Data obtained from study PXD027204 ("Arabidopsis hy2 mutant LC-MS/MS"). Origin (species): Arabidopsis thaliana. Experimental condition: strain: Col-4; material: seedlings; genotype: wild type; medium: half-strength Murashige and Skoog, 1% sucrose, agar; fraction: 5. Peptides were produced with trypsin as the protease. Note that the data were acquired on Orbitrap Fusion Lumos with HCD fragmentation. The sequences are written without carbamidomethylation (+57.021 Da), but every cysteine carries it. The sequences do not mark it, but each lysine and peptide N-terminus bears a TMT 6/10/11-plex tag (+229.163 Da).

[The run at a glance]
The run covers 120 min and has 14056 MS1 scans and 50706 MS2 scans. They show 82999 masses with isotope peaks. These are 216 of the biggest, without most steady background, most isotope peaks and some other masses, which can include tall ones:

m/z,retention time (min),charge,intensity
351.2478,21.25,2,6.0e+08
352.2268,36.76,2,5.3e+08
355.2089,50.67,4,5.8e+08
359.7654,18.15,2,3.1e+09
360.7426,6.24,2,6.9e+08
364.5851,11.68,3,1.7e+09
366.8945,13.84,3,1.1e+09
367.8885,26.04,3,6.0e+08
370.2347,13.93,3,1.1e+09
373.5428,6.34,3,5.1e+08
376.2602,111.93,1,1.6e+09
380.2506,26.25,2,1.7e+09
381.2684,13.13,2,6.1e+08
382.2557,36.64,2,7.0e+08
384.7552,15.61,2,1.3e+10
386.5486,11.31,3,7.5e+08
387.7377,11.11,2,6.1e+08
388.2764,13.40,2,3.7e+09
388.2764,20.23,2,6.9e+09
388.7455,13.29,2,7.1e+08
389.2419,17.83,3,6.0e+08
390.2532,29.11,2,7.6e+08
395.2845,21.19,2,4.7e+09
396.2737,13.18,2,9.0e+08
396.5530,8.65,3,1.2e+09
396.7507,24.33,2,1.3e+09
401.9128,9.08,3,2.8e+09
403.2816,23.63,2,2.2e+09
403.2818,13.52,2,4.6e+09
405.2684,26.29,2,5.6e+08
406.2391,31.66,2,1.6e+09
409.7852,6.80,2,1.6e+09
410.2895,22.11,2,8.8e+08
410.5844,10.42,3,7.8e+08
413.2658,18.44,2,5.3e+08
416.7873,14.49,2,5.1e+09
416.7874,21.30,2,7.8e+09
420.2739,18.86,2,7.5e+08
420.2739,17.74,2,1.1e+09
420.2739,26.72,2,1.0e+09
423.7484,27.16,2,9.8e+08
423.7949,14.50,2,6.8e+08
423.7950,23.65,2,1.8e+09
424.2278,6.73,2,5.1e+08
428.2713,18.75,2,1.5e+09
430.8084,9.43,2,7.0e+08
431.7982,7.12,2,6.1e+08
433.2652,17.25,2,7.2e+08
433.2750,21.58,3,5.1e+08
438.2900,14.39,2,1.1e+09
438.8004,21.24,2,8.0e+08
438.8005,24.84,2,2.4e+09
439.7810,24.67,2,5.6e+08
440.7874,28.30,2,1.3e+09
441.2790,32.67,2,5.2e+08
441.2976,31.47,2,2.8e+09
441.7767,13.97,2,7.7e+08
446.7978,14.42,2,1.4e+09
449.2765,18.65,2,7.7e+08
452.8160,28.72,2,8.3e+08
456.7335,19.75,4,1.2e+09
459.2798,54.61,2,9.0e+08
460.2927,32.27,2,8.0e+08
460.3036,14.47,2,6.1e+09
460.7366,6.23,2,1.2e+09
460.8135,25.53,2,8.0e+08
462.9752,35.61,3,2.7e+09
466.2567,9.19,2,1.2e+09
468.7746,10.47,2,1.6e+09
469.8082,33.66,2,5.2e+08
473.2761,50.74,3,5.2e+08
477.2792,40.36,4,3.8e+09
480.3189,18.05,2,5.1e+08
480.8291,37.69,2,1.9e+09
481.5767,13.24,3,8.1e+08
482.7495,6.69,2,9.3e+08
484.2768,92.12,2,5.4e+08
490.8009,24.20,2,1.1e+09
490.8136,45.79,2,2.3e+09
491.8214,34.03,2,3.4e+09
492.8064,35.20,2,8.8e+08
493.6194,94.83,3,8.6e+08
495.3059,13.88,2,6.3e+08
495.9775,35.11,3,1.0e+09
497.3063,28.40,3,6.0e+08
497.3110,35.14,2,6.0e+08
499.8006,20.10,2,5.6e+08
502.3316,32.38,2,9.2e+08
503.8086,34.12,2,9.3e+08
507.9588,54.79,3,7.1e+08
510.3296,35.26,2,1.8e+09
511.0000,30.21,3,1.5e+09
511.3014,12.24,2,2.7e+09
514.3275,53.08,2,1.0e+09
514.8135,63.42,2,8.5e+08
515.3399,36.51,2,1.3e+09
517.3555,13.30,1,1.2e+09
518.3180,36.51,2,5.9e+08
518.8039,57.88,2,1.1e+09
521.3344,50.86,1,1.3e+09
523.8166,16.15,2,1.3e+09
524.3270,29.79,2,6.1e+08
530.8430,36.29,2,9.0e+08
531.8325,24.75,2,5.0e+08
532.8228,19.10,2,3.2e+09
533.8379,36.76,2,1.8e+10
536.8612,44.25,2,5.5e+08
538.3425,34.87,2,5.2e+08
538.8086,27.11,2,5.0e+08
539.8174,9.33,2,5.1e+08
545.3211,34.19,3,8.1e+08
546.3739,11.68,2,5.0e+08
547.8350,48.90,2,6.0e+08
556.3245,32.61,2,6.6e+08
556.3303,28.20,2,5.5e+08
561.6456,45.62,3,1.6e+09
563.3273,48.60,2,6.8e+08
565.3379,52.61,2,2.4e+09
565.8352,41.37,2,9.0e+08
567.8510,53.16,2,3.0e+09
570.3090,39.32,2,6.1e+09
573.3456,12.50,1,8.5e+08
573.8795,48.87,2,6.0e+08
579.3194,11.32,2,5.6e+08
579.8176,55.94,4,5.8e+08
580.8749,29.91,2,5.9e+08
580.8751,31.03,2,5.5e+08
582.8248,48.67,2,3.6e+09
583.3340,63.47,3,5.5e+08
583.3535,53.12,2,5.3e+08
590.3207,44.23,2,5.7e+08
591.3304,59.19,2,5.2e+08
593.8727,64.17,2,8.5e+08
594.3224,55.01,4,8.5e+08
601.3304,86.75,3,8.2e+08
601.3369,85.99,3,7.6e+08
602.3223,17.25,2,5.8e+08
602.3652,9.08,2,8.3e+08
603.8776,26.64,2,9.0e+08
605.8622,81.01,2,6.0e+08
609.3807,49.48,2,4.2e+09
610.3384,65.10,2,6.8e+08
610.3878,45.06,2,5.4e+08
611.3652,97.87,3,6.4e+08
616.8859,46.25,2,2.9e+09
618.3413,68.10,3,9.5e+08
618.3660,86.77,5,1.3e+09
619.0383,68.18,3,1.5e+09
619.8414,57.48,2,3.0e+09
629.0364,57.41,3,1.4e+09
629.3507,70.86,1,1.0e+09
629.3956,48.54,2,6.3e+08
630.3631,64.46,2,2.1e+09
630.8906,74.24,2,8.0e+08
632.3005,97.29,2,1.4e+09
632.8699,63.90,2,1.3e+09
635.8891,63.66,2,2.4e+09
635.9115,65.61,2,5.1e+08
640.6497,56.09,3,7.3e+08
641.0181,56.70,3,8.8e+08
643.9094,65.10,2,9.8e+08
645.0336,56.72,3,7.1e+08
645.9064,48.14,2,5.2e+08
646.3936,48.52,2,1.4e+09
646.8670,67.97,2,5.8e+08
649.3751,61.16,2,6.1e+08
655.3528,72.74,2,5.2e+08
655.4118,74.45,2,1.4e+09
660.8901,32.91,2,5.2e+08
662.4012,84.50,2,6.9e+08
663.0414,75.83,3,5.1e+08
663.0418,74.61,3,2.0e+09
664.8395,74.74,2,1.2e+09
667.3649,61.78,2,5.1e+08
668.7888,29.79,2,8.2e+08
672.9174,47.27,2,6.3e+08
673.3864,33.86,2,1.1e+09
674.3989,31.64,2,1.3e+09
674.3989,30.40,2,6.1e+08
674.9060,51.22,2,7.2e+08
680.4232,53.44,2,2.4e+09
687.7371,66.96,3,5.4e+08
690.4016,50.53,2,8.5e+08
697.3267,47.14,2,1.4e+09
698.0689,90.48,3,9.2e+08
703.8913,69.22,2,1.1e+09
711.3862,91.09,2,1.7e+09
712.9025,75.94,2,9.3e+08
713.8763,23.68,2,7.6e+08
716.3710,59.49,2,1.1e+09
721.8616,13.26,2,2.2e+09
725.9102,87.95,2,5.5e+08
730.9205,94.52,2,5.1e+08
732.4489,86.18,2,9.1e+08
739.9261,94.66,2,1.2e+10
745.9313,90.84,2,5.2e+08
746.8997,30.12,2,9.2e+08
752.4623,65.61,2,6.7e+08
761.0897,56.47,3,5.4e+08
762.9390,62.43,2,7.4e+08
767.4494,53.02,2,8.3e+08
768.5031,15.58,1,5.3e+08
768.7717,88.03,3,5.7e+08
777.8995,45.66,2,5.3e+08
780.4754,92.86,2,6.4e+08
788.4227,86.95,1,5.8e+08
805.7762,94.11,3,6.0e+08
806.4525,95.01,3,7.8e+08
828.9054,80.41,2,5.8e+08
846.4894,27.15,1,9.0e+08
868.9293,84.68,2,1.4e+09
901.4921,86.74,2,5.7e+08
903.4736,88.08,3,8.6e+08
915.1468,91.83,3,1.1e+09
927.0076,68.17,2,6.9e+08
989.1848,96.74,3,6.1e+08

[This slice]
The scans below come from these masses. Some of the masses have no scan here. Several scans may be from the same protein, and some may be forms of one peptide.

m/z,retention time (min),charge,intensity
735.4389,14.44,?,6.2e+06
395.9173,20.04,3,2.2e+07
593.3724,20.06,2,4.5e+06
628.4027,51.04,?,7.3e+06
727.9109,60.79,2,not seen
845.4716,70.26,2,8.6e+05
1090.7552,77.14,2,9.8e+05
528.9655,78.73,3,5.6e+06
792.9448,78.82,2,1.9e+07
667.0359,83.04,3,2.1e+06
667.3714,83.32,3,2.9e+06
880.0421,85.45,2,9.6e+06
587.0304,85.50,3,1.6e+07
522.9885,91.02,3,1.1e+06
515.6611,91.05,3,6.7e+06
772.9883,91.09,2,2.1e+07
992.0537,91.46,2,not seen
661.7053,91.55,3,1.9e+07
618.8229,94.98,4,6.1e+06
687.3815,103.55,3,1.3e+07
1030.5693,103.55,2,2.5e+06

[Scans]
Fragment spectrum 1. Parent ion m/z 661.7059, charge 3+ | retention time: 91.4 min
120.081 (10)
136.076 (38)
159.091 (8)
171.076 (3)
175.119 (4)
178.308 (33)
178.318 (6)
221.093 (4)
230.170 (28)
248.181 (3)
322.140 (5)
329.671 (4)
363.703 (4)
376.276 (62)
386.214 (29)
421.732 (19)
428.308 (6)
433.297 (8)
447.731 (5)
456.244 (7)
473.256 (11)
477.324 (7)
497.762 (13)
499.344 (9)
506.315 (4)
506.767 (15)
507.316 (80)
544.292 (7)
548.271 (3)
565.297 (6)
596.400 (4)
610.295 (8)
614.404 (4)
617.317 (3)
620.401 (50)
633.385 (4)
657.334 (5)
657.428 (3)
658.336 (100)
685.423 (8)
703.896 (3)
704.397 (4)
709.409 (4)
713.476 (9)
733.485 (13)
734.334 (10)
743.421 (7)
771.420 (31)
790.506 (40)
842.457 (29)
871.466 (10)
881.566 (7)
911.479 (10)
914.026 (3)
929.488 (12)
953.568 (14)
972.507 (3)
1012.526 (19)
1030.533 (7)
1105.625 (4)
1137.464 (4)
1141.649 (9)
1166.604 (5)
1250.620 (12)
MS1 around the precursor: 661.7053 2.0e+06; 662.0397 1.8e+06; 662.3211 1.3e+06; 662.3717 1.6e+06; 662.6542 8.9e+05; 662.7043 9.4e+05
Fragment assignments:
| m/z | ion |
|---|---|
| 376.276 | y1+ |
| 507.316 | y2+ |
| 620.401 | y3+ |
| 733.485 | y4+ |
| 790.506 | y5+ |
| 953.568 | y6+ |
| 1141.649 | y8+ |
| 473.256 | b3+ |
| 544.292 | b4+ |
| 658.336 | b5+ |
| 771.420 | b6+ |
| 842.457 | b7+ |
| 929.488 | b8+ |
| 1030.533 | b9+ |
| 1250.620 | b11+ |
| 911.479 | b8-H2O+ |
| 1012.526 | b9-H2O+ |
| 743.421 | a6+ |
| 221.093 | internal-YG |
| 322.140 | internal-TYG |
| 136.076 | Y immonium |
| 230.170 | cleaved tag |
Leading candidate: AGDANIASTYGLLMK
Posterior probability: 0.99

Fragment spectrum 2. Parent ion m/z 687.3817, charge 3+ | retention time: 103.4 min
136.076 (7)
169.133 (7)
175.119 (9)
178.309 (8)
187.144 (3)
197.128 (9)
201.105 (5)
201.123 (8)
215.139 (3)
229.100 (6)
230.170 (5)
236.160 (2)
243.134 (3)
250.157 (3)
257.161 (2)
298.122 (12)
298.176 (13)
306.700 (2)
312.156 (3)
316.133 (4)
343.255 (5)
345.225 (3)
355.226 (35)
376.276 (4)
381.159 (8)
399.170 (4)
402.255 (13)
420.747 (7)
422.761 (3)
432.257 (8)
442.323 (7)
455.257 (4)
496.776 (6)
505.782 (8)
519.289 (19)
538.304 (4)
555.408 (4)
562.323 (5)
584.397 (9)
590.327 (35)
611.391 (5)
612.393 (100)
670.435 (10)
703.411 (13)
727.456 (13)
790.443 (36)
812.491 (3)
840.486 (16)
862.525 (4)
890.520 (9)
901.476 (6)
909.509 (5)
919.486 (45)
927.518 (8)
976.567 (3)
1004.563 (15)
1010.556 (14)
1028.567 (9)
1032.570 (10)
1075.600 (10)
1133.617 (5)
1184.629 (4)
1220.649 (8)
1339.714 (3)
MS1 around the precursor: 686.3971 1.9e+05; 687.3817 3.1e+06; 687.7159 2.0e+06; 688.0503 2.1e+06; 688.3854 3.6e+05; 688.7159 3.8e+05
Fragment assignments:
| m/z | ion |
|---|---|
| 175.119 | y1+ |
| 345.225 | y3+ |
| 432.257 | y4+ |
| 519.289 | y5+ |
| 590.327 | y6+ |
| 703.411 | y7+ |
| 790.443 | y8+ |
| 919.486 | y9+ |
| 1032.570 | y10+ |
| 1133.617 | y11+ |
| 1220.649 | y12+ |
| 402.255 | b2+ |
| 612.393 | b4+ |
| 840.486 | b6+ |
| 927.518 | b7+ |
| 1028.567 | b8+ |
| 257.161 | y2-NH3+ |
| 901.476 | y9-H2O+ |
| 909.509 | b7-H2O+ |
| 1010.556 | b8-H2O+ |
| 1339.714 | b11-H2O+ |
| 584.397 | a4+ |
| 812.491 | a6+ |
| 187.144 | internal-TL-CO |
| 197.128 | internal-TL-H2O |
| 201.105 | internal-PM-CO |
| 201.123 | internal-SL |
| 215.139 | internal-TL |
| 229.100 | internal-PM |
| 243.134 | internal-LE |
| 298.122 | internal-PMS-H2O |
| 316.133 | internal-PMS |
| 230.170 | cleaved tag |
Leading candidate: ATPLPMSTLESLASSAVR
Posterior probability: 0.99

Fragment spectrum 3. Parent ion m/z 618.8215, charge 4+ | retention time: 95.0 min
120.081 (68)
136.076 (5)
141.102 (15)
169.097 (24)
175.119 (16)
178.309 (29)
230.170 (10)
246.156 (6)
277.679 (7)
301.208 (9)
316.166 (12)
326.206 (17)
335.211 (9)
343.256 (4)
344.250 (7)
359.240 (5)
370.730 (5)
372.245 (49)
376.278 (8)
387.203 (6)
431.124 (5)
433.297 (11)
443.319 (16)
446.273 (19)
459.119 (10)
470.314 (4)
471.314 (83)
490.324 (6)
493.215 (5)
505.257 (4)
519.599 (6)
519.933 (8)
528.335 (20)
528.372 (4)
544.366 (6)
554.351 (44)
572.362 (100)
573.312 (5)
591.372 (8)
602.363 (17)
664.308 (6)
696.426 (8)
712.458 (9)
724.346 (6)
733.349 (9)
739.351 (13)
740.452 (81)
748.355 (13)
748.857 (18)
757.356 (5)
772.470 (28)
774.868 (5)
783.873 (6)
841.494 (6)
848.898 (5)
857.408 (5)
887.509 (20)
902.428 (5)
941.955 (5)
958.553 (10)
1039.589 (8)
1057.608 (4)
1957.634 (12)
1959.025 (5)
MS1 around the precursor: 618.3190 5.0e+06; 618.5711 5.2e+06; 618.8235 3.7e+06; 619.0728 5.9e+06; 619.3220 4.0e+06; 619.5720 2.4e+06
Fragment assignments: none made
Leading candidate: no peptide assigned

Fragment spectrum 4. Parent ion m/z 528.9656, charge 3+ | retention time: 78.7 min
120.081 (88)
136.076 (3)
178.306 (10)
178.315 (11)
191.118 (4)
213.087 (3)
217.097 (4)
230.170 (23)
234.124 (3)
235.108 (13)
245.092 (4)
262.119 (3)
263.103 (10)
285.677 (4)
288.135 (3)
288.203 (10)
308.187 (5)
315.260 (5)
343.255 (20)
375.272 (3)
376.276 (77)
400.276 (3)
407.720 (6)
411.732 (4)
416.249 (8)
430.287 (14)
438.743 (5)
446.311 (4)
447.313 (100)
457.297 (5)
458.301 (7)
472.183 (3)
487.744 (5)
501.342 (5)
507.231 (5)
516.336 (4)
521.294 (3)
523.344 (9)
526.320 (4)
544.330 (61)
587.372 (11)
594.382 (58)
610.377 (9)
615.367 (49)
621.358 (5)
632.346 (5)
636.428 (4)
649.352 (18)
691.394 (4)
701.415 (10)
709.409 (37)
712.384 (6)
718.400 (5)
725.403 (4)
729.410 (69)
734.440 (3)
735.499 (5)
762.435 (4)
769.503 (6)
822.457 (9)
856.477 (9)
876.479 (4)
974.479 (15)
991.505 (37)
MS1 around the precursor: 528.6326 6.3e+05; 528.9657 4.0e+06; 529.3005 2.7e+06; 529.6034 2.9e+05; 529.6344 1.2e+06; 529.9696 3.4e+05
Fragment assignments:
| m/z | ion |
|---|---|
| 376.276 | y1+ |
| 447.313 | y2+ |
| 594.382 | y3+ |
| 709.409 | y4+ |
| 856.477 | y5+ |
| 343.255 | b1+ |
| 430.287 | b2+ |
| 544.330 | b3+ |
| 615.367 | b4+ |
| 729.410 | b5+ |
| 876.479 | b6+ |
| 991.505 | b7+ |
| 691.394 | y4-H2O+ |
| 526.320 | b3-H2O+ |
| 712.384 | b5-NH3+ |
| 974.479 | b7-NH3+ |
| 315.260 | a1+ |
| 516.336 | a3+ |
| 587.372 | a4+ |
| 701.415 | a5+ |
| 234.124 | internal-NF-CO |
| 235.108 | internal-FD-CO |
| 262.119 | internal-NF |
| 263.103 | internal-FD |
| 120.081 | F immonium |
| 230.170 | cleaved tag |
Leading candidate: LSNANFDFAK
Posterior probability: 0.99

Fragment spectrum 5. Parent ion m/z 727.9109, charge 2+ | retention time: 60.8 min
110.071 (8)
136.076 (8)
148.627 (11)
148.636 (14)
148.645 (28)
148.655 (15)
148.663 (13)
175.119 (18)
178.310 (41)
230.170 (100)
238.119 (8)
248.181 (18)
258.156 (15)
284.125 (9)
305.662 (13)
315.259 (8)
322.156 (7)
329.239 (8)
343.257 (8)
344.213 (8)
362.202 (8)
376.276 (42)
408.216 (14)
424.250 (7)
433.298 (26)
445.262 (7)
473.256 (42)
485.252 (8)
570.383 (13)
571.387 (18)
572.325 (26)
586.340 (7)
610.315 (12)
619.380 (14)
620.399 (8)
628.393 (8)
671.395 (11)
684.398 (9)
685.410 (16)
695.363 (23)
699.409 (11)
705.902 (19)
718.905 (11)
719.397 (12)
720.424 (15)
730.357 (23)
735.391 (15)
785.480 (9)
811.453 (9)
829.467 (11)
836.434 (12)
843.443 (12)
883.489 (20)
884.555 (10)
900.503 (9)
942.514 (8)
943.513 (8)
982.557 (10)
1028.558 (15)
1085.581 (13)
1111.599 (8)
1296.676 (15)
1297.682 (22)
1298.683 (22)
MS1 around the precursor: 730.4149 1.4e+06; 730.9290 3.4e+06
Fragment assignments:
| m/z | ion |
|---|---|
| 376.276 | y1+ |
| 433.298 | y2+ |
| 619.380 | y3+ |
| 720.424 | y4+ |
| 883.489 | y5+ |
| 982.557 | y6+ |
| 1111.599 | y7+ |
| 344.213 | b1+ |
| 473.256 | b2+ |
| 572.325 | b3+ |
| 735.391 | b4+ |
| 836.434 | b5+ |
| 445.262 | a2+ |
| 718.905 | precursor-H2O++ |
| 719.397 | precursor-NH3++ |
| 136.076 | Y immonium |
| 230.170 | cleaved tag |
Leading candidate: NEVYTWGK
Posterior probability: 0.90

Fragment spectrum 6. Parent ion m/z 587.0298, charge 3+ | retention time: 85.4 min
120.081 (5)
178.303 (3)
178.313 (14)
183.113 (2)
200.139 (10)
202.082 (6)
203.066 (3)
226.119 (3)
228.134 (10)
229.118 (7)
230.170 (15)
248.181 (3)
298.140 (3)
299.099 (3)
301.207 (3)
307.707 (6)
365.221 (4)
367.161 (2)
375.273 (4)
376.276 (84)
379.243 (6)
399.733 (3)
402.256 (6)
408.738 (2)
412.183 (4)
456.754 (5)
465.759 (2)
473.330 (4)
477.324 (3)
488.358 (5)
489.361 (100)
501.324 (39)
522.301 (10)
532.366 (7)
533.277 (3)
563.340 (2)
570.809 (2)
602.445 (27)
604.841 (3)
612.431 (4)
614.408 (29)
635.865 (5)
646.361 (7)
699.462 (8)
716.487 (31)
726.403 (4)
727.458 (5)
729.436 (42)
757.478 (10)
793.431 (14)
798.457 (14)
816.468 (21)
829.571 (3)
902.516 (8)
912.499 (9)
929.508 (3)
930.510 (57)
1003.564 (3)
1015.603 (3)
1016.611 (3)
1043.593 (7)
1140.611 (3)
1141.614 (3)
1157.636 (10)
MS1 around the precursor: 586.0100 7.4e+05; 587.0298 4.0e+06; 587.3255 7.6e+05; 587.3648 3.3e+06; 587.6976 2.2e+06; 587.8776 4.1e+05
Fragment assignments:
| m/z | ion |
|---|---|
| 376.276 | y1+ |
| 489.361 | y2+ |
| 602.445 | y3+ |
| 716.487 | y4+ |
| 829.571 | y5+ |
| 301.207 | b1+ |
| 402.256 | b2+ |
| 501.324 | b3+ |
| 614.408 | b4+ |
| 729.436 | b5+ |
| 816.468 | b6+ |
| 930.510 | b7+ |
| 1043.593 | b8+ |
| 1157.636 | b9+ |
| 699.462 | y4-NH3+ |
| 798.457 | b6-H2O+ |
| 912.499 | b7-H2O+ |
| 1140.611 | b9-NH3+ |
| 473.330 | a3+ |
| 902.516 | a7+ |
| 1015.603 | a8+ |
| 200.139 | internal-NL-CO |
| 202.082 | internal-SN |
| 203.066 | internal-DS |
| 228.134 | internal-NL |
| 229.118 | internal-LD |
| 230.170 | cleaved tag |
| 1016.611 | a8+ isotope |
| 1141.614 | b9-NH3+ isotope |
Leading candidate: ATVLDSNLNIIK
Posterior probability: 0.99
Probably co-isolated: SSELFPIPQGVK, 3+, precursor 587.35. Ions: y3+ 532.366, b3+ 533.277, b4+ 646.361, y5+ 757.478, b5+ 793.431, b7+ 1003.564

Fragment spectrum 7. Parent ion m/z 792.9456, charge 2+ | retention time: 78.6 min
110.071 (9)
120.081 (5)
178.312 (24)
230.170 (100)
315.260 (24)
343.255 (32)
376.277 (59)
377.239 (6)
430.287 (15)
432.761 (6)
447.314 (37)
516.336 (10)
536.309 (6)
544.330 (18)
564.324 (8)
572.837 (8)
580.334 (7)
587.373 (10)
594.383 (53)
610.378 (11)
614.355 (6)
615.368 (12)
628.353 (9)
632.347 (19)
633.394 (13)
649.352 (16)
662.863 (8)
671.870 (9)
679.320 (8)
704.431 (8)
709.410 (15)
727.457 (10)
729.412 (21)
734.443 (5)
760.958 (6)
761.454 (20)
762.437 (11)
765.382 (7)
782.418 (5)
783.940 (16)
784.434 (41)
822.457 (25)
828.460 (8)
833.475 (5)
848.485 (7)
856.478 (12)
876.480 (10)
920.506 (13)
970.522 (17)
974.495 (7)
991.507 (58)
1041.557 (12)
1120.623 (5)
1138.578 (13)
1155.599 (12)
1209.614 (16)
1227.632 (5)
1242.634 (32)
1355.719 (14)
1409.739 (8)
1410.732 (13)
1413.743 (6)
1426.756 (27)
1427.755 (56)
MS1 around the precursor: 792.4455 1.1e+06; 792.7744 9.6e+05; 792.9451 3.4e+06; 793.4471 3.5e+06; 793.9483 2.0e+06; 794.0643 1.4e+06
Same neutral mass as scan 4, at another charge and at about the same time. The peaks in common include scan 4's b5+, b6+, b7+, y1+, y2+, y3+, y4+ and y5+.
Fragment assignments:
| m/z | ion |
|---|---|
| 376.277 | y1+ |
| 447.314 | y2+ |
| 594.383 | y3+ |
| 709.410 | y4+ |
| 856.478 | y5+ |
| 970.522 | y6+ |
| 1041.557 | y7+ |
| 1155.599 | y8+ |
| 1242.634 | y9+ |
| 343.255 | b1+ |
| 430.287 | b2+ |
| 544.330 | b3+ |
| 615.368 | b4+ |
| 729.412 | b5+ |
| 876.480 | b6+ |
| 991.507 | b7+ |
| 1138.578 | b8+ |
| 1209.614 | b9+ |
| 315.260 | a1+ |
| 516.336 | a3+ |
| 587.373 | a4+ |
| 848.485 | a6+ |
| 783.940 | precursor-H2O++ |
| 784.434 | precursor-NH3++ |
| 120.081 | F immonium |
| 230.170 | cleaved tag |
Leading candidate: LSNANFDFAK
Posterior probability: 0.99

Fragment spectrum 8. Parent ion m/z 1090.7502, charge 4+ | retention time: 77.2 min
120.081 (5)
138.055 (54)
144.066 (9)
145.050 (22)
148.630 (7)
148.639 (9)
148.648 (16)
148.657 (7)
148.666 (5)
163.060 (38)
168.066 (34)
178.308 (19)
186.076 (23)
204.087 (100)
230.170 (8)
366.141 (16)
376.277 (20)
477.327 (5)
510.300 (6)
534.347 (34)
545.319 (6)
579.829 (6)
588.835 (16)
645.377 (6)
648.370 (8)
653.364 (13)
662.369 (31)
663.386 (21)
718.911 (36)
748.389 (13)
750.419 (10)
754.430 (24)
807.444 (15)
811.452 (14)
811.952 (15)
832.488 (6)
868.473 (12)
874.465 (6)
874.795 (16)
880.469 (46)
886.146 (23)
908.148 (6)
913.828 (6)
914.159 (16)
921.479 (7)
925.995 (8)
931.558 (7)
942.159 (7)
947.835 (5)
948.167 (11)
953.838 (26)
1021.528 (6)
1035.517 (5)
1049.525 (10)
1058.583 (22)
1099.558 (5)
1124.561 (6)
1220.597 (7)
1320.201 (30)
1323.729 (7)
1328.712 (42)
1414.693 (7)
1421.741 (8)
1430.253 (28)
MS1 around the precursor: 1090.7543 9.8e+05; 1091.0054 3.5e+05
Fragment assignments:
| m/z | ion |
|---|---|
| 376.277 | y1+ |
| 477.327 | y2+ |
| 534.347 | y3+ |
| 663.386 | y4+ |
| 750.419 | y5+ |
| 807.444 | y6+ |
| 921.479 | y7+ |
| 832.488 | b5+ |
| 931.558 | b6+ |
| 545.319 | b8++ |
| 588.835 | b9++ |
| 1323.729 | b10+ |
| 718.911 | b11++ |
| 754.430 | b12++ |
| 811.452 | b13++ |
| 868.473 | b14++ |
| 645.377 | y4-H2O+ |
| 579.829 | b9-H2O++ |
| 653.364 | b10-H2O++ |
| 138.055 | HexNAc fragment oxonium |
| 144.066 | HexNAc fragment oxonium |
| 168.066 | HexNAc-2H2O oxonium |
| 186.076 | HexNAc-H2O oxonium |
| 204.087 | HexNAc oxonium |
| 366.141 | HexHexNAc oxonium |
| 886.146 | Y0+++ |
| 953.838 | Y1+++ |
| 1021.528 | Y2+++ |
| 1328.712 | Y0++ |
| 1430.253 | Y1++ |
| 120.081 | F immonium |
| 230.170 | cleaved tag |
| 811.952 | b13++ isotope |
Leading candidate: REFGIVSASFLANNN(+1702.58)GSEGTK as its M+1 isotope
Posterior probability: 0.90

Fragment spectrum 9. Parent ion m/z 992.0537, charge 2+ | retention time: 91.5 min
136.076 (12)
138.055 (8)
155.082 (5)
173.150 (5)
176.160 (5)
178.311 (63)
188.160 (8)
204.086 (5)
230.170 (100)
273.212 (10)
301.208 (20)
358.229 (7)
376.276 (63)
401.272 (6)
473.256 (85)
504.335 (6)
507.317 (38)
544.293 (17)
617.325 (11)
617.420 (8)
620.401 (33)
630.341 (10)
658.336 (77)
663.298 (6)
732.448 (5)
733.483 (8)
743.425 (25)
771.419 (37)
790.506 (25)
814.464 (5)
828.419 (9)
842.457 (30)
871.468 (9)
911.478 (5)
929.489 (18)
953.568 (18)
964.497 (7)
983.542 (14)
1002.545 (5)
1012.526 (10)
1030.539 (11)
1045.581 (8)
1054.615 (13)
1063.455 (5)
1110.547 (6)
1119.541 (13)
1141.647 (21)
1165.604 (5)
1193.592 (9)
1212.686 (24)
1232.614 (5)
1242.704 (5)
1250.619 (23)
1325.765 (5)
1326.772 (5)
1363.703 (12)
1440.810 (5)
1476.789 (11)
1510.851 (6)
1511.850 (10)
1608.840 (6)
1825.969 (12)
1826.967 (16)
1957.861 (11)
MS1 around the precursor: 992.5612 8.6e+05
Same neutral mass as scan 1, in a different charge state and at about the same time. The peaks in common include scan 1's b11+, y1+, y2+, y3+, y4+, y5+, y6+ and y8+.
Fragment assignments:
| m/z | ion |
|---|---|
| 376.276 | y1+ |
| 507.317 | y2+ |
| 620.401 | y3+ |
| 733.483 | y4+ |
| 790.506 | y5+ |
| 953.568 | y6+ |
| 1054.615 | y7+ |
| 1141.647 | y8+ |
| 1212.686 | y9+ |
| 1325.765 | y10+ |
| 1510.851 | y12+ |
| 301.208 | b1+ |
| 358.229 | b2+ |
| 473.256 | b3+ |
| 544.293 | b4+ |
| 658.336 | b5+ |
| 771.419 | b6+ |
| 842.457 | b7+ |
| 929.489 | b8+ |
| 1030.539 | b9+ |
| 1193.592 | b10+ |
| 1250.619 | b11+ |
| 1363.703 | b12+ |
| 1476.789 | b13+ |
| 1608.840 | y13-NH3+ |
| 911.478 | b8-H2O+ |
| 1012.526 | b9-H2O+ |
| 1232.614 | b11-H2O+ |
| 273.212 | a1+ |
| 630.341 | a5+ |
| 743.425 | a6+ |
| 814.464 | a7+ |
| 1002.545 | a9+ |
| 1165.604 | a10+ |
| 983.542 | precursor-NH3++ |
| 136.076 | Y immonium |
| 230.170 | cleaved tag |
| 1326.772 | y10+ isotope |
| 1511.850 | y12+ isotope |
Leading candidate: AGDANIASTYGLLMK
Posterior probability: 0.99

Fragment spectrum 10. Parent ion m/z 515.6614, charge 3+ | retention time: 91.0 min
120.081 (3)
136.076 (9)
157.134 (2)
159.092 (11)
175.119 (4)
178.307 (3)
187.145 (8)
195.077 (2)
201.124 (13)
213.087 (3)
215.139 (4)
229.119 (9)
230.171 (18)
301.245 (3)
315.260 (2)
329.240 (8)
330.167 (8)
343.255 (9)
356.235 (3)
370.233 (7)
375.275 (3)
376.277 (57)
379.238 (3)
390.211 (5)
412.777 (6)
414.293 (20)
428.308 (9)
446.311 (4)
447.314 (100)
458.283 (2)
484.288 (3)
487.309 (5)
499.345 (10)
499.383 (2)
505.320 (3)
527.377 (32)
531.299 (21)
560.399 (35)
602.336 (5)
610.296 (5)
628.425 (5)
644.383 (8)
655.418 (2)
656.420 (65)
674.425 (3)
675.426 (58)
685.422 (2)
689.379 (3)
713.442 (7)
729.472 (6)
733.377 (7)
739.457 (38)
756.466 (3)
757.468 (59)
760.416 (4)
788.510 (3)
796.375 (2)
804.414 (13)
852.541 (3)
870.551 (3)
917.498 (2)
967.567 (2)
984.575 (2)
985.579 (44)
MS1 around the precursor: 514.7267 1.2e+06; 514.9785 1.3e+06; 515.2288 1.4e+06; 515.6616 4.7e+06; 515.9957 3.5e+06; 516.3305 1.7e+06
Fragment assignments:
| m/z | ion |
|---|---|
| 376.277 | y1+ |
| 447.314 | y2+ |
| 560.399 | y3+ |
| 675.426 | y4+ |
| 788.510 | y5+ |
| 343.255 | b1+ |
| 414.293 | b2+ |
| 527.377 | b3+ |
| 656.420 | b4+ |
| 757.468 | b5+ |
| 870.551 | b6+ |
| 985.579 | b7+ |
| 739.457 | b5-H2O+ |
| 852.541 | b6-H2O+ |
| 967.567 | b7-H2O+ |
| 315.260 | a1+ |
| 499.383 | a3+ |
| 628.425 | a4+ |
| 729.472 | a5+ |
| 187.145 | internal-TI-CO |
| 201.124 | internal-ID-CO |
| 215.139 | internal-TI |
| 229.119 | internal-ID |
| 330.167 | internal-TID |
| 230.171 | cleaved tag |
Leading candidate: LALETIDLAK
Posterior probability: 0.99

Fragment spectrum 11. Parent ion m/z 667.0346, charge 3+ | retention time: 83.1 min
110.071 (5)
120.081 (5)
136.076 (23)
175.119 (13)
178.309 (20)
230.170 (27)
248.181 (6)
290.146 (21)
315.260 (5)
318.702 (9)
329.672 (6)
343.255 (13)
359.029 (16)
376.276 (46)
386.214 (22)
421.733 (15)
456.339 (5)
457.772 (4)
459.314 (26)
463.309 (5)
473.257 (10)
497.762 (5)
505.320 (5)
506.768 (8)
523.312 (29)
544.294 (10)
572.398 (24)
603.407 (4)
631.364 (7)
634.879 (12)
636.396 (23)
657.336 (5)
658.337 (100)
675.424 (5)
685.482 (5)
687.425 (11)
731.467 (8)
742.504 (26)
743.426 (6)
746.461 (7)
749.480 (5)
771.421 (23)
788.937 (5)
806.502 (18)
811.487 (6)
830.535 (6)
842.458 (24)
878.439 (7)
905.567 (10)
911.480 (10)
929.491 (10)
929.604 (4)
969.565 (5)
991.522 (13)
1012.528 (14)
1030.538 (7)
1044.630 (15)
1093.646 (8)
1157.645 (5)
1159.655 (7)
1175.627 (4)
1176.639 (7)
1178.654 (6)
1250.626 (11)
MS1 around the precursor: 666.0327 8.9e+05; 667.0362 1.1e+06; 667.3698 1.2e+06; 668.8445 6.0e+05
Relative to scan 1, the neutral mass is about 15.99 Da heavier. Shared peaks include that scan's b4+, b5+, b6+, b7+, b8+, b9+, b11+ and y1+. Shifted by that mass: that scan's y2+ to 523.312, y3+ to 636.396, y4+ to 749.480, y5+ to 806.502, y6+ to 969.565.
Fragment assignments:
| m/z | ion |
|---|---|
| 376.276 | y1+ |
| 523.312 | y2+ |
| 636.396 | y3+ |
| 318.702 | y3++ |
| 749.480 | y4+ |
| 806.502 | y5+ |
| 969.565 | y6+ |
| 1157.645 | y8+ |
| 473.257 | b3+ |
| 544.294 | b4+ |
| 658.337 | b5+ |
| 771.421 | b6+ |
| 842.458 | b7+ |
| 929.491 | b8+ |
| 1030.538 | b9+ |
| 1250.626 | b11+ |
| 459.314 | y2-CH4SO+ |
| 572.398 | y3-CH4SO+ |
| 685.482 | y4-CH4SO+ |
| 731.467 | y4-H2O+ |
| 742.504 | y5-CH4SO+ |
| 905.567 | y6-CH4SO+ |
| 1093.646 | y8-CH4SO+ |
| 911.480 | b8-H2O+ |
| 1012.528 | b9-H2O+ |
| 743.426 | a6+ |
| 136.076 | Y immonium |
| 230.170 | cleaved tag |
Leading candidate: AGDANIASTYGLLM(+15.99)K
Posterior probability: 0.99

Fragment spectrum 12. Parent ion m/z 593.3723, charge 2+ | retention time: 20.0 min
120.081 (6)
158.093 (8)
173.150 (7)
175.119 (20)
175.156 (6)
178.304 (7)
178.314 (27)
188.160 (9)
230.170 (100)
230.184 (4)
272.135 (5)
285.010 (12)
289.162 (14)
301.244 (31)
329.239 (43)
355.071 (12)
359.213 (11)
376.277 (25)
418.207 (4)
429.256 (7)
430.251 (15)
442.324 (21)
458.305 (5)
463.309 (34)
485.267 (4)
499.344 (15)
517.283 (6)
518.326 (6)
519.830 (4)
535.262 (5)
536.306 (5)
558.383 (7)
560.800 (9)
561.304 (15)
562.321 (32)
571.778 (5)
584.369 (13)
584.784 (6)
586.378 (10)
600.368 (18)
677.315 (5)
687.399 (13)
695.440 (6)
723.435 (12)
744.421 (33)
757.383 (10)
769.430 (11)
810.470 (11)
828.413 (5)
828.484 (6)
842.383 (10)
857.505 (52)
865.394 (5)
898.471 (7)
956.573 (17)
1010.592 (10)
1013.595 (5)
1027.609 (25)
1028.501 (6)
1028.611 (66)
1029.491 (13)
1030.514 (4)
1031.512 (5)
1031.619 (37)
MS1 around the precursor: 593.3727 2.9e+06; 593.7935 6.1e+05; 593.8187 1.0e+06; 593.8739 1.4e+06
Fragment assignments:
| m/z | ion |
|---|---|
| 376.277 | y1+ |
| 463.309 | y2+ |
| 600.368 | y3+ |
| 687.399 | y4+ |
| 744.421 | y5+ |
| 857.505 | y6+ |
| 429.256 | y6++ |
| 329.239 | b1+ |
| 442.324 | b2+ |
| 499.344 | b3+ |
| 586.378 | b4+ |
| 723.435 | b5+ |
| 810.470 | b6+ |
| 301.244 | a1+ |
| 558.383 | a4+ |
| 695.440 | a5+ |
| 584.369 | precursor-H2O++ |
| 230.170 | cleaved tag |
Leading candidate: VLGSHSK
Posterior probability: 0.99
Probably co-isolated: EAPLEENR, 2+, precursor 593.82. Ions: y1+ 175.119, y2+ 289.162, y3+ 418.207, b2+ 430.251, y6+ 757.383, b5+ 769.430, b6+ 898.471

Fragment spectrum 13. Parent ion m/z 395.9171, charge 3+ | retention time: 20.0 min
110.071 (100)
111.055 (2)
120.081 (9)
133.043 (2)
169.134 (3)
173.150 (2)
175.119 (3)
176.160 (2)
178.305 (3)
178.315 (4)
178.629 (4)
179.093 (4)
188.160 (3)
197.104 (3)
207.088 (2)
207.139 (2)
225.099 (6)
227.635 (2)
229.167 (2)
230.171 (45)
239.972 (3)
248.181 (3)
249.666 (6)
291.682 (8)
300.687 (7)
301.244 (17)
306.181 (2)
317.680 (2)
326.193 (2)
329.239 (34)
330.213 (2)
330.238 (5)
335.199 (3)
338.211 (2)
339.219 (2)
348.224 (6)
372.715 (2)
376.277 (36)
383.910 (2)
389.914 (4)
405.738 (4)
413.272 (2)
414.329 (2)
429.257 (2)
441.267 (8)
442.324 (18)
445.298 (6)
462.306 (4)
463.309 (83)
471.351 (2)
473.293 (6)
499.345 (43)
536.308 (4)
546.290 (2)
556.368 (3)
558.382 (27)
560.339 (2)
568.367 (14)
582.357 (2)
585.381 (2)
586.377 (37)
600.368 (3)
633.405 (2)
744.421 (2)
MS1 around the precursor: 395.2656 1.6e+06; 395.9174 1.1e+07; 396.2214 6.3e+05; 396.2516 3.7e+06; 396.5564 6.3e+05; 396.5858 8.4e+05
The same neutral mass as scan 12, in a different charge state and at about the same time. The peaks in common include scan 12's b2+, b3+, b4+, y1+, y2+, y3+, y5+ and y6++.
Fragment assignments:
| m/z | ion |
|---|---|
| 376.277 | y1+ |
| 463.309 | y2+ |
| 600.368 | y3+ |
| 300.687 | y3++ |
| 744.421 | y5+ |
| 372.715 | y5++ |
| 429.257 | y6++ |
| 329.239 | b1+ |
| 442.324 | b2+ |
| 499.345 | b3+ |
| 586.377 | b4+ |
| 405.738 | b6++ |
| 445.298 | y2-H2O+ |
| 582.357 | y3-H2O+ |
| 291.682 | y3-H2O++ |
| 335.199 | y4-H2O++ |
| 568.367 | b4-H2O+ |
| 301.244 | a1+ |
| 414.329 | a2+ |
| 471.351 | a3+ |
| 558.382 | a4+ |
| 389.914 | precursor-H2O+++ |
| 197.104 | internal-SH-CO |
| 207.088 | internal-SH-H2O |
| 225.099 | internal-SH |
| 110.071 | H immonium |
| 230.171 | cleaved tag |
Leading candidate: VLGSHSK
Posterior probability: 0.99

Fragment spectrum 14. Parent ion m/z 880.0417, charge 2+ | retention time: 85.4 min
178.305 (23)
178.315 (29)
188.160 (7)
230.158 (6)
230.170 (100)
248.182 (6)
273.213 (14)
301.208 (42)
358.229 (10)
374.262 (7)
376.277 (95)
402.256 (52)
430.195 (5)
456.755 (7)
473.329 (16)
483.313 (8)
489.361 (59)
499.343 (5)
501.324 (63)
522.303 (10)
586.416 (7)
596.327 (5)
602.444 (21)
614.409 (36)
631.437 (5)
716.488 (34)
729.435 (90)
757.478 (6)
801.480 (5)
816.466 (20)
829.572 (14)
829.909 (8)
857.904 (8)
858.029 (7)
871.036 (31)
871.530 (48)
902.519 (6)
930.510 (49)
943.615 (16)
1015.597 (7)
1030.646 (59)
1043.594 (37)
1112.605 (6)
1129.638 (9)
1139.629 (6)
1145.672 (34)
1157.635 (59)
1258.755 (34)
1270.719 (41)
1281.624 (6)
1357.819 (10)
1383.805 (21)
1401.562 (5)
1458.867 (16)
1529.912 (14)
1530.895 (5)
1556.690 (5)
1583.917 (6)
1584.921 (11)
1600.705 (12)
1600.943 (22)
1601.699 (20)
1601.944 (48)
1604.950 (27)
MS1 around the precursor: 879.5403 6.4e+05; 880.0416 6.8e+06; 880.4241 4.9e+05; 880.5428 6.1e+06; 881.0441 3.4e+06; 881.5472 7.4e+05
The same neutral mass as scan 6, at another charge and at about the same time. Shared peaks include that scan's b7+, b8+, b9+, y1+, y2+, y3+, y4+ and y5+.
Fragment assignments:
| m/z | ion |
|---|---|
| 376.277 | y1+ |
| 489.361 | y2+ |
| 602.444 | y3+ |
| 716.488 | y4+ |
| 829.572 | y5+ |
| 943.615 | y6+ |
| 1030.646 | y7+ |
| 1145.672 | y8+ |
| 1258.755 | y9+ |
| 1357.819 | y10+ |
| 1458.867 | y11+ |
| 301.208 | b1+ |
| 402.256 | b2+ |
| 501.324 | b3+ |
| 614.409 | b4+ |
| 729.435 | b5+ |
| 816.466 | b6+ |
| 930.510 | b7+ |
| 1043.594 | b8+ |
| 1157.635 | b9+ |
| 1270.719 | b10+ |
| 1383.805 | b11+ |
| 483.313 | b3-H2O+ |
| 1139.629 | b9-H2O+ |
| 273.213 | a1+ |
| 374.262 | a2+ |
| 473.329 | a3+ |
| 586.416 | a4+ |
| 902.519 | a7+ |
| 1015.597 | a8+ |
| 1129.638 | a9+ |
| 871.036 | precursor-H2O++ |
| 871.530 | precursor-NH3++ |
| 430.195 | internal-LDSN |
| 230.170 | cleaved tag |
Leading candidate: ATVLDSNLNIIK
Posterior probability: 0.99

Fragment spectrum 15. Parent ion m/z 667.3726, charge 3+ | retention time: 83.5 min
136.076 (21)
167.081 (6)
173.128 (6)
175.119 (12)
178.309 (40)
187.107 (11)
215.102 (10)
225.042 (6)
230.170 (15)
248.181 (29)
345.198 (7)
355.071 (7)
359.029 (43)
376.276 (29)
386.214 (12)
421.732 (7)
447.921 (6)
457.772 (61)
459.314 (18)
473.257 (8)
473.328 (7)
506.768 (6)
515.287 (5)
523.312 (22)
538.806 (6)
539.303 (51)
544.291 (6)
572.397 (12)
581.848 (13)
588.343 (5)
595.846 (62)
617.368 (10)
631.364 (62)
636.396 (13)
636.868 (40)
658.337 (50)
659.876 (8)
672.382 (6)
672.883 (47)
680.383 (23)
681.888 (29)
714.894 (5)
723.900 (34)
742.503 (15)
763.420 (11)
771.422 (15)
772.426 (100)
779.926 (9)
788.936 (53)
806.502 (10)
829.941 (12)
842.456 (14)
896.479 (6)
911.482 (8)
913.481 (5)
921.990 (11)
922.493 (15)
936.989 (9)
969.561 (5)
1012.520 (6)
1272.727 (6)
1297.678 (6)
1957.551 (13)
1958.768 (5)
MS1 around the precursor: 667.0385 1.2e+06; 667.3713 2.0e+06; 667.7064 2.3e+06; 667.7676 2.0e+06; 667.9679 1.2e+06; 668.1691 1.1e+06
Fragment assignments:
| m/z | ion |
|---|---|
| 376.276 | y1+ |
| 523.312 | y2+ |
| 636.396 | y3+ |
| 806.502 | y5+ |
| 969.561 | y6+ |
| 473.257 | b3+ |
| 544.291 | b4+ |
| 658.337 | b5+ |
| 771.422 | b6+ |
| 842.456 | b7+ |
| 459.314 | y2-CH4SO+ |
| 572.397 | y3-CH4SO+ |
| 742.503 | y5-CH4SO+ |
| 911.482 | b8-H2O+ |
| 1012.520 | b9-H2O+ |
| 136.076 | Y immonium |
| 230.170 | cleaved tag |
| 772.426 | b6+ isotope |
Leading candidate: AGDANIASTYGLLM(+15.99)K as its M+1 isotope
Posterior probability: 0.99

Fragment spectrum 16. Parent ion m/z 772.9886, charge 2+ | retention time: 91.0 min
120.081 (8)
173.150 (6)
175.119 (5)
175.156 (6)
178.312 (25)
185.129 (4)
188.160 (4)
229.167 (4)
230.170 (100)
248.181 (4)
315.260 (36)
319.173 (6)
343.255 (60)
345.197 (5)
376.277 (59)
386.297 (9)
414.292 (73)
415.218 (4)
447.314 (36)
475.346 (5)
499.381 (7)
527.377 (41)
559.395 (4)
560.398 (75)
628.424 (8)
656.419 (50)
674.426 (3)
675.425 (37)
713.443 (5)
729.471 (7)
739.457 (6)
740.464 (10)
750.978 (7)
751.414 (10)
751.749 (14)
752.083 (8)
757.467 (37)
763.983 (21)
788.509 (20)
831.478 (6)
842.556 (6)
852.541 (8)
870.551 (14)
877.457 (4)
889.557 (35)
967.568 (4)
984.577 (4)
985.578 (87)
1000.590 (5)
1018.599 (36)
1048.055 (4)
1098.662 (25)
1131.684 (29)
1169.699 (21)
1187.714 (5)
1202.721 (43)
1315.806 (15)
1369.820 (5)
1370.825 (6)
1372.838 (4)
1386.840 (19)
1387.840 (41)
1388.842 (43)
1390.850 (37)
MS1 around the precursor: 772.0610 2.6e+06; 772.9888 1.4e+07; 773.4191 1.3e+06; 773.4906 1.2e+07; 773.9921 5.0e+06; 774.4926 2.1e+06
Same neutral mass as scan 10, in a different charge state and at about the same time. Shared peaks include that scan's b5+, b6+, b7+, y1+, y2+, y3+, y4+ and y5+.
Fragment assignments:
| m/z | ion |
|---|---|
| 376.277 | y1+ |
| 447.314 | y2+ |
| 560.398 | y3+ |
| 675.425 | y4+ |
| 788.509 | y5+ |
| 889.557 | y6+ |
| 1018.599 | y7+ |
| 1131.684 | y8+ |
| 1202.721 | y9+ |
| 343.255 | b1+ |
| 414.292 | b2+ |
| 527.377 | b3+ |
| 656.419 | b4+ |
| 757.467 | b5+ |
| 870.551 | b6+ |
| 985.578 | b7+ |
| 1098.662 | b8+ |
| 1169.699 | b9+ |
| 1000.590 | y7-H2O+ |
| 739.457 | b5-H2O+ |
| 852.541 | b6-H2O+ |
| 967.568 | b7-H2O+ |
| 315.260 | a1+ |
| 386.297 | a2+ |
| 499.381 | a3+ |
| 628.424 | a4+ |
| 729.471 | a5+ |
| 842.556 | a6+ |
| 763.983 | precursor-H2O++ |
| 185.129 | internal-AL |
| 415.218 | internal-ALET |
| 230.170 | cleaved tag |
Leading candidate: LALETIDLAK
Posterior probability: 0.99

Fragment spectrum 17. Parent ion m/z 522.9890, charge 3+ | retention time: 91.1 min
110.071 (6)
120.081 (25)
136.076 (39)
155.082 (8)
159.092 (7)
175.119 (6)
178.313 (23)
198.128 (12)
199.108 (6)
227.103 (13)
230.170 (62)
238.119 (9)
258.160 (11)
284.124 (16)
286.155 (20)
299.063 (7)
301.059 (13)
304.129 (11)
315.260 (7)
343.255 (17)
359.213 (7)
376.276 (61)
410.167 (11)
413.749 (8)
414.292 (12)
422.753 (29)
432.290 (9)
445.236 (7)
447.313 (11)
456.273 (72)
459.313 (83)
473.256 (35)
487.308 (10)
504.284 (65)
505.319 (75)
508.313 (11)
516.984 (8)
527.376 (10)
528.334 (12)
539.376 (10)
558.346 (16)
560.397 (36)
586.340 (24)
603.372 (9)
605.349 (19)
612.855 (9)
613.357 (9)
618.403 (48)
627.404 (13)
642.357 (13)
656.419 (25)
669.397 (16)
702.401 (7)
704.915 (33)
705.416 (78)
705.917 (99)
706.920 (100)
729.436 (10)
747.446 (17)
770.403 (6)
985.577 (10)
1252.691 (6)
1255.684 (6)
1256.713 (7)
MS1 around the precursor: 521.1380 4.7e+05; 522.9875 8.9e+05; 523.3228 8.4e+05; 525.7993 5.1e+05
Against scan 16, this peptide measures about 21.98 Da heavier. Shared peaks include that scan's b1+, b2+, b3+, b4+, y1+, y2+ and y3+.
Fragment assignments:
| m/z | ion |
|---|---|
| 376.276 | y1+ |
| 447.313 | y2+ |
| 560.397 | y3+ |
| 456.273 | y6++ |
| 612.855 | y9++ |
| 343.255 | b1+ |
| 414.292 | b2+ |
| 527.376 | b3+ |
| 656.419 | b4+ |
| 315.260 | a1+ |
| 516.984 | precursor-H2O+++ |
| 230.170 | cleaved tag |
| 613.357 | y9++ isotope |
Leading candidate: LALETIDLAK with a sodium ion in place of a proton (+21.982 Da); the site is not settled
Posterior probability: 0.90

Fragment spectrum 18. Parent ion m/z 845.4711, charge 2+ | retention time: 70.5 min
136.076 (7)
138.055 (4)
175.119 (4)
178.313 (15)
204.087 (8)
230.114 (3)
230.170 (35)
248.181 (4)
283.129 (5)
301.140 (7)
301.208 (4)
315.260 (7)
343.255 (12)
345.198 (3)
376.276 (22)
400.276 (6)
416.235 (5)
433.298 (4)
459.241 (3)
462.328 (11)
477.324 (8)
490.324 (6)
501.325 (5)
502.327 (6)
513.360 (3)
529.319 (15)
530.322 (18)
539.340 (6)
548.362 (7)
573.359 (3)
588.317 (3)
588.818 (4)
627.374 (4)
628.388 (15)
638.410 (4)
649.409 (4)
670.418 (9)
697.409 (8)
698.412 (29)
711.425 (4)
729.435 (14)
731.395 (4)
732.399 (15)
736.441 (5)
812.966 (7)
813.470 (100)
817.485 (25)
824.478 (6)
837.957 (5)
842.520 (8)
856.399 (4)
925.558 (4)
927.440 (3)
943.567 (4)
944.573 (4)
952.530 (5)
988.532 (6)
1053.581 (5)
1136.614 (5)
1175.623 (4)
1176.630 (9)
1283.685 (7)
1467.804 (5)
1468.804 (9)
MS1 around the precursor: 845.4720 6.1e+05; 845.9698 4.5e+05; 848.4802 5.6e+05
Fragment assignments:
| m/z | ion |
|---|---|
| 376.276 | y1+ |
| 539.340 | y2+ |
| 638.410 | y3+ |
| 824.478 | y5+ |
| 952.530 | y6+ |
| 1053.581 | y7+ |
| 343.255 | b1+ |
| 490.324 | b2+ |
| 1136.614 | y8-CH4SO+ |
| 1283.685 | y9-CH4SO+ |
| 573.359 | b3-CH4SO+ |
| 988.532 | b7-CH4SO+ |
| 315.260 | a1+ |
| 462.328 | a2+ |
| 813.470 | precursor-CH4SO++ |
| 136.076 | Y immonium |
| 230.170 | cleaved tag |
Leading candidate: LFM(+15.99)TQGEVYK
Posterior probability: 0.99

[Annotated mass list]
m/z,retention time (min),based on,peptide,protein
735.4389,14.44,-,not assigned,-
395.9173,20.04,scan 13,VLGSHSK,Pyruvate kinase (Q0WN17)
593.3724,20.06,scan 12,VLGSHSK,Pyruvate kinase (Q0WN17)
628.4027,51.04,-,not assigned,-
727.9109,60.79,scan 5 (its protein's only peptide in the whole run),NEVYTWGK,PRAF1 (rests on one peptide)
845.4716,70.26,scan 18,LFM(+15.99)TQGEVYK,XK2
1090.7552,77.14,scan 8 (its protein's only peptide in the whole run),REFGIVSASFLANNN(+1702.58)GSEGTK as its M+1 isotope,OST3B (rests on one peptide)
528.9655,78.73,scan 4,LSNANFDFAK,XK2
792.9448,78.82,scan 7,LSNANFDFAK,XK2
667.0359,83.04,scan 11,AGDANIASTYGLLM(+15.99)K,XK2
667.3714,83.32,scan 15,AGDANIASTYGLLM(+15.99)K as its M+1 isotope,XK2
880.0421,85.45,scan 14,ATVLDSNLNIIK,XK2
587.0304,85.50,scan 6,ATVLDSNLNIIK,XK2
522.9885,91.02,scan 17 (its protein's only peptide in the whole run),LALETIDLAK + a sodium ion in place of a proton (+21.982 Da) (site open),hypothetical protein (A0A7G2EEZ1) (rests on one peptide)
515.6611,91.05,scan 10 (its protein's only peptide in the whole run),LALETIDLAK,hypothetical protein (A0A7G2EEZ1) (rests on one peptide)
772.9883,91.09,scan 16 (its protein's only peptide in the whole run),LALETIDLAK,hypothetical protein (A0A7G2EEZ1) (rests on one peptide)
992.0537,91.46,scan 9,AGDANIASTYGLLMK,XK2
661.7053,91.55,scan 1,AGDANIASTYGLLMK,XK2
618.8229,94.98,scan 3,not assigned,-
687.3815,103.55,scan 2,ATPLPMSTLESLASSAVR,Pyruvate kinase (Q0WN17)
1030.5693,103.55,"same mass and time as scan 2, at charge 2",ATPLPMSTLESLASSAVR,Pyruvate kinase (Q0WN17)

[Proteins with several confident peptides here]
- Scans 1, 4, 6, 7, 9, 11, 14, 15 and 18: 4 peptides of Xylulose kinase 2 (XK2, Q949W8). These scans cover residues 24-35, 82-91, 182-191 and 528-542 of its 558 residues.
- Scans 2, 12 and 13: 2 peptides of Pyruvate kinase (At5g63680, Q0WN17). These scans cover residues 227-233 and 371-388 of its 510 residues.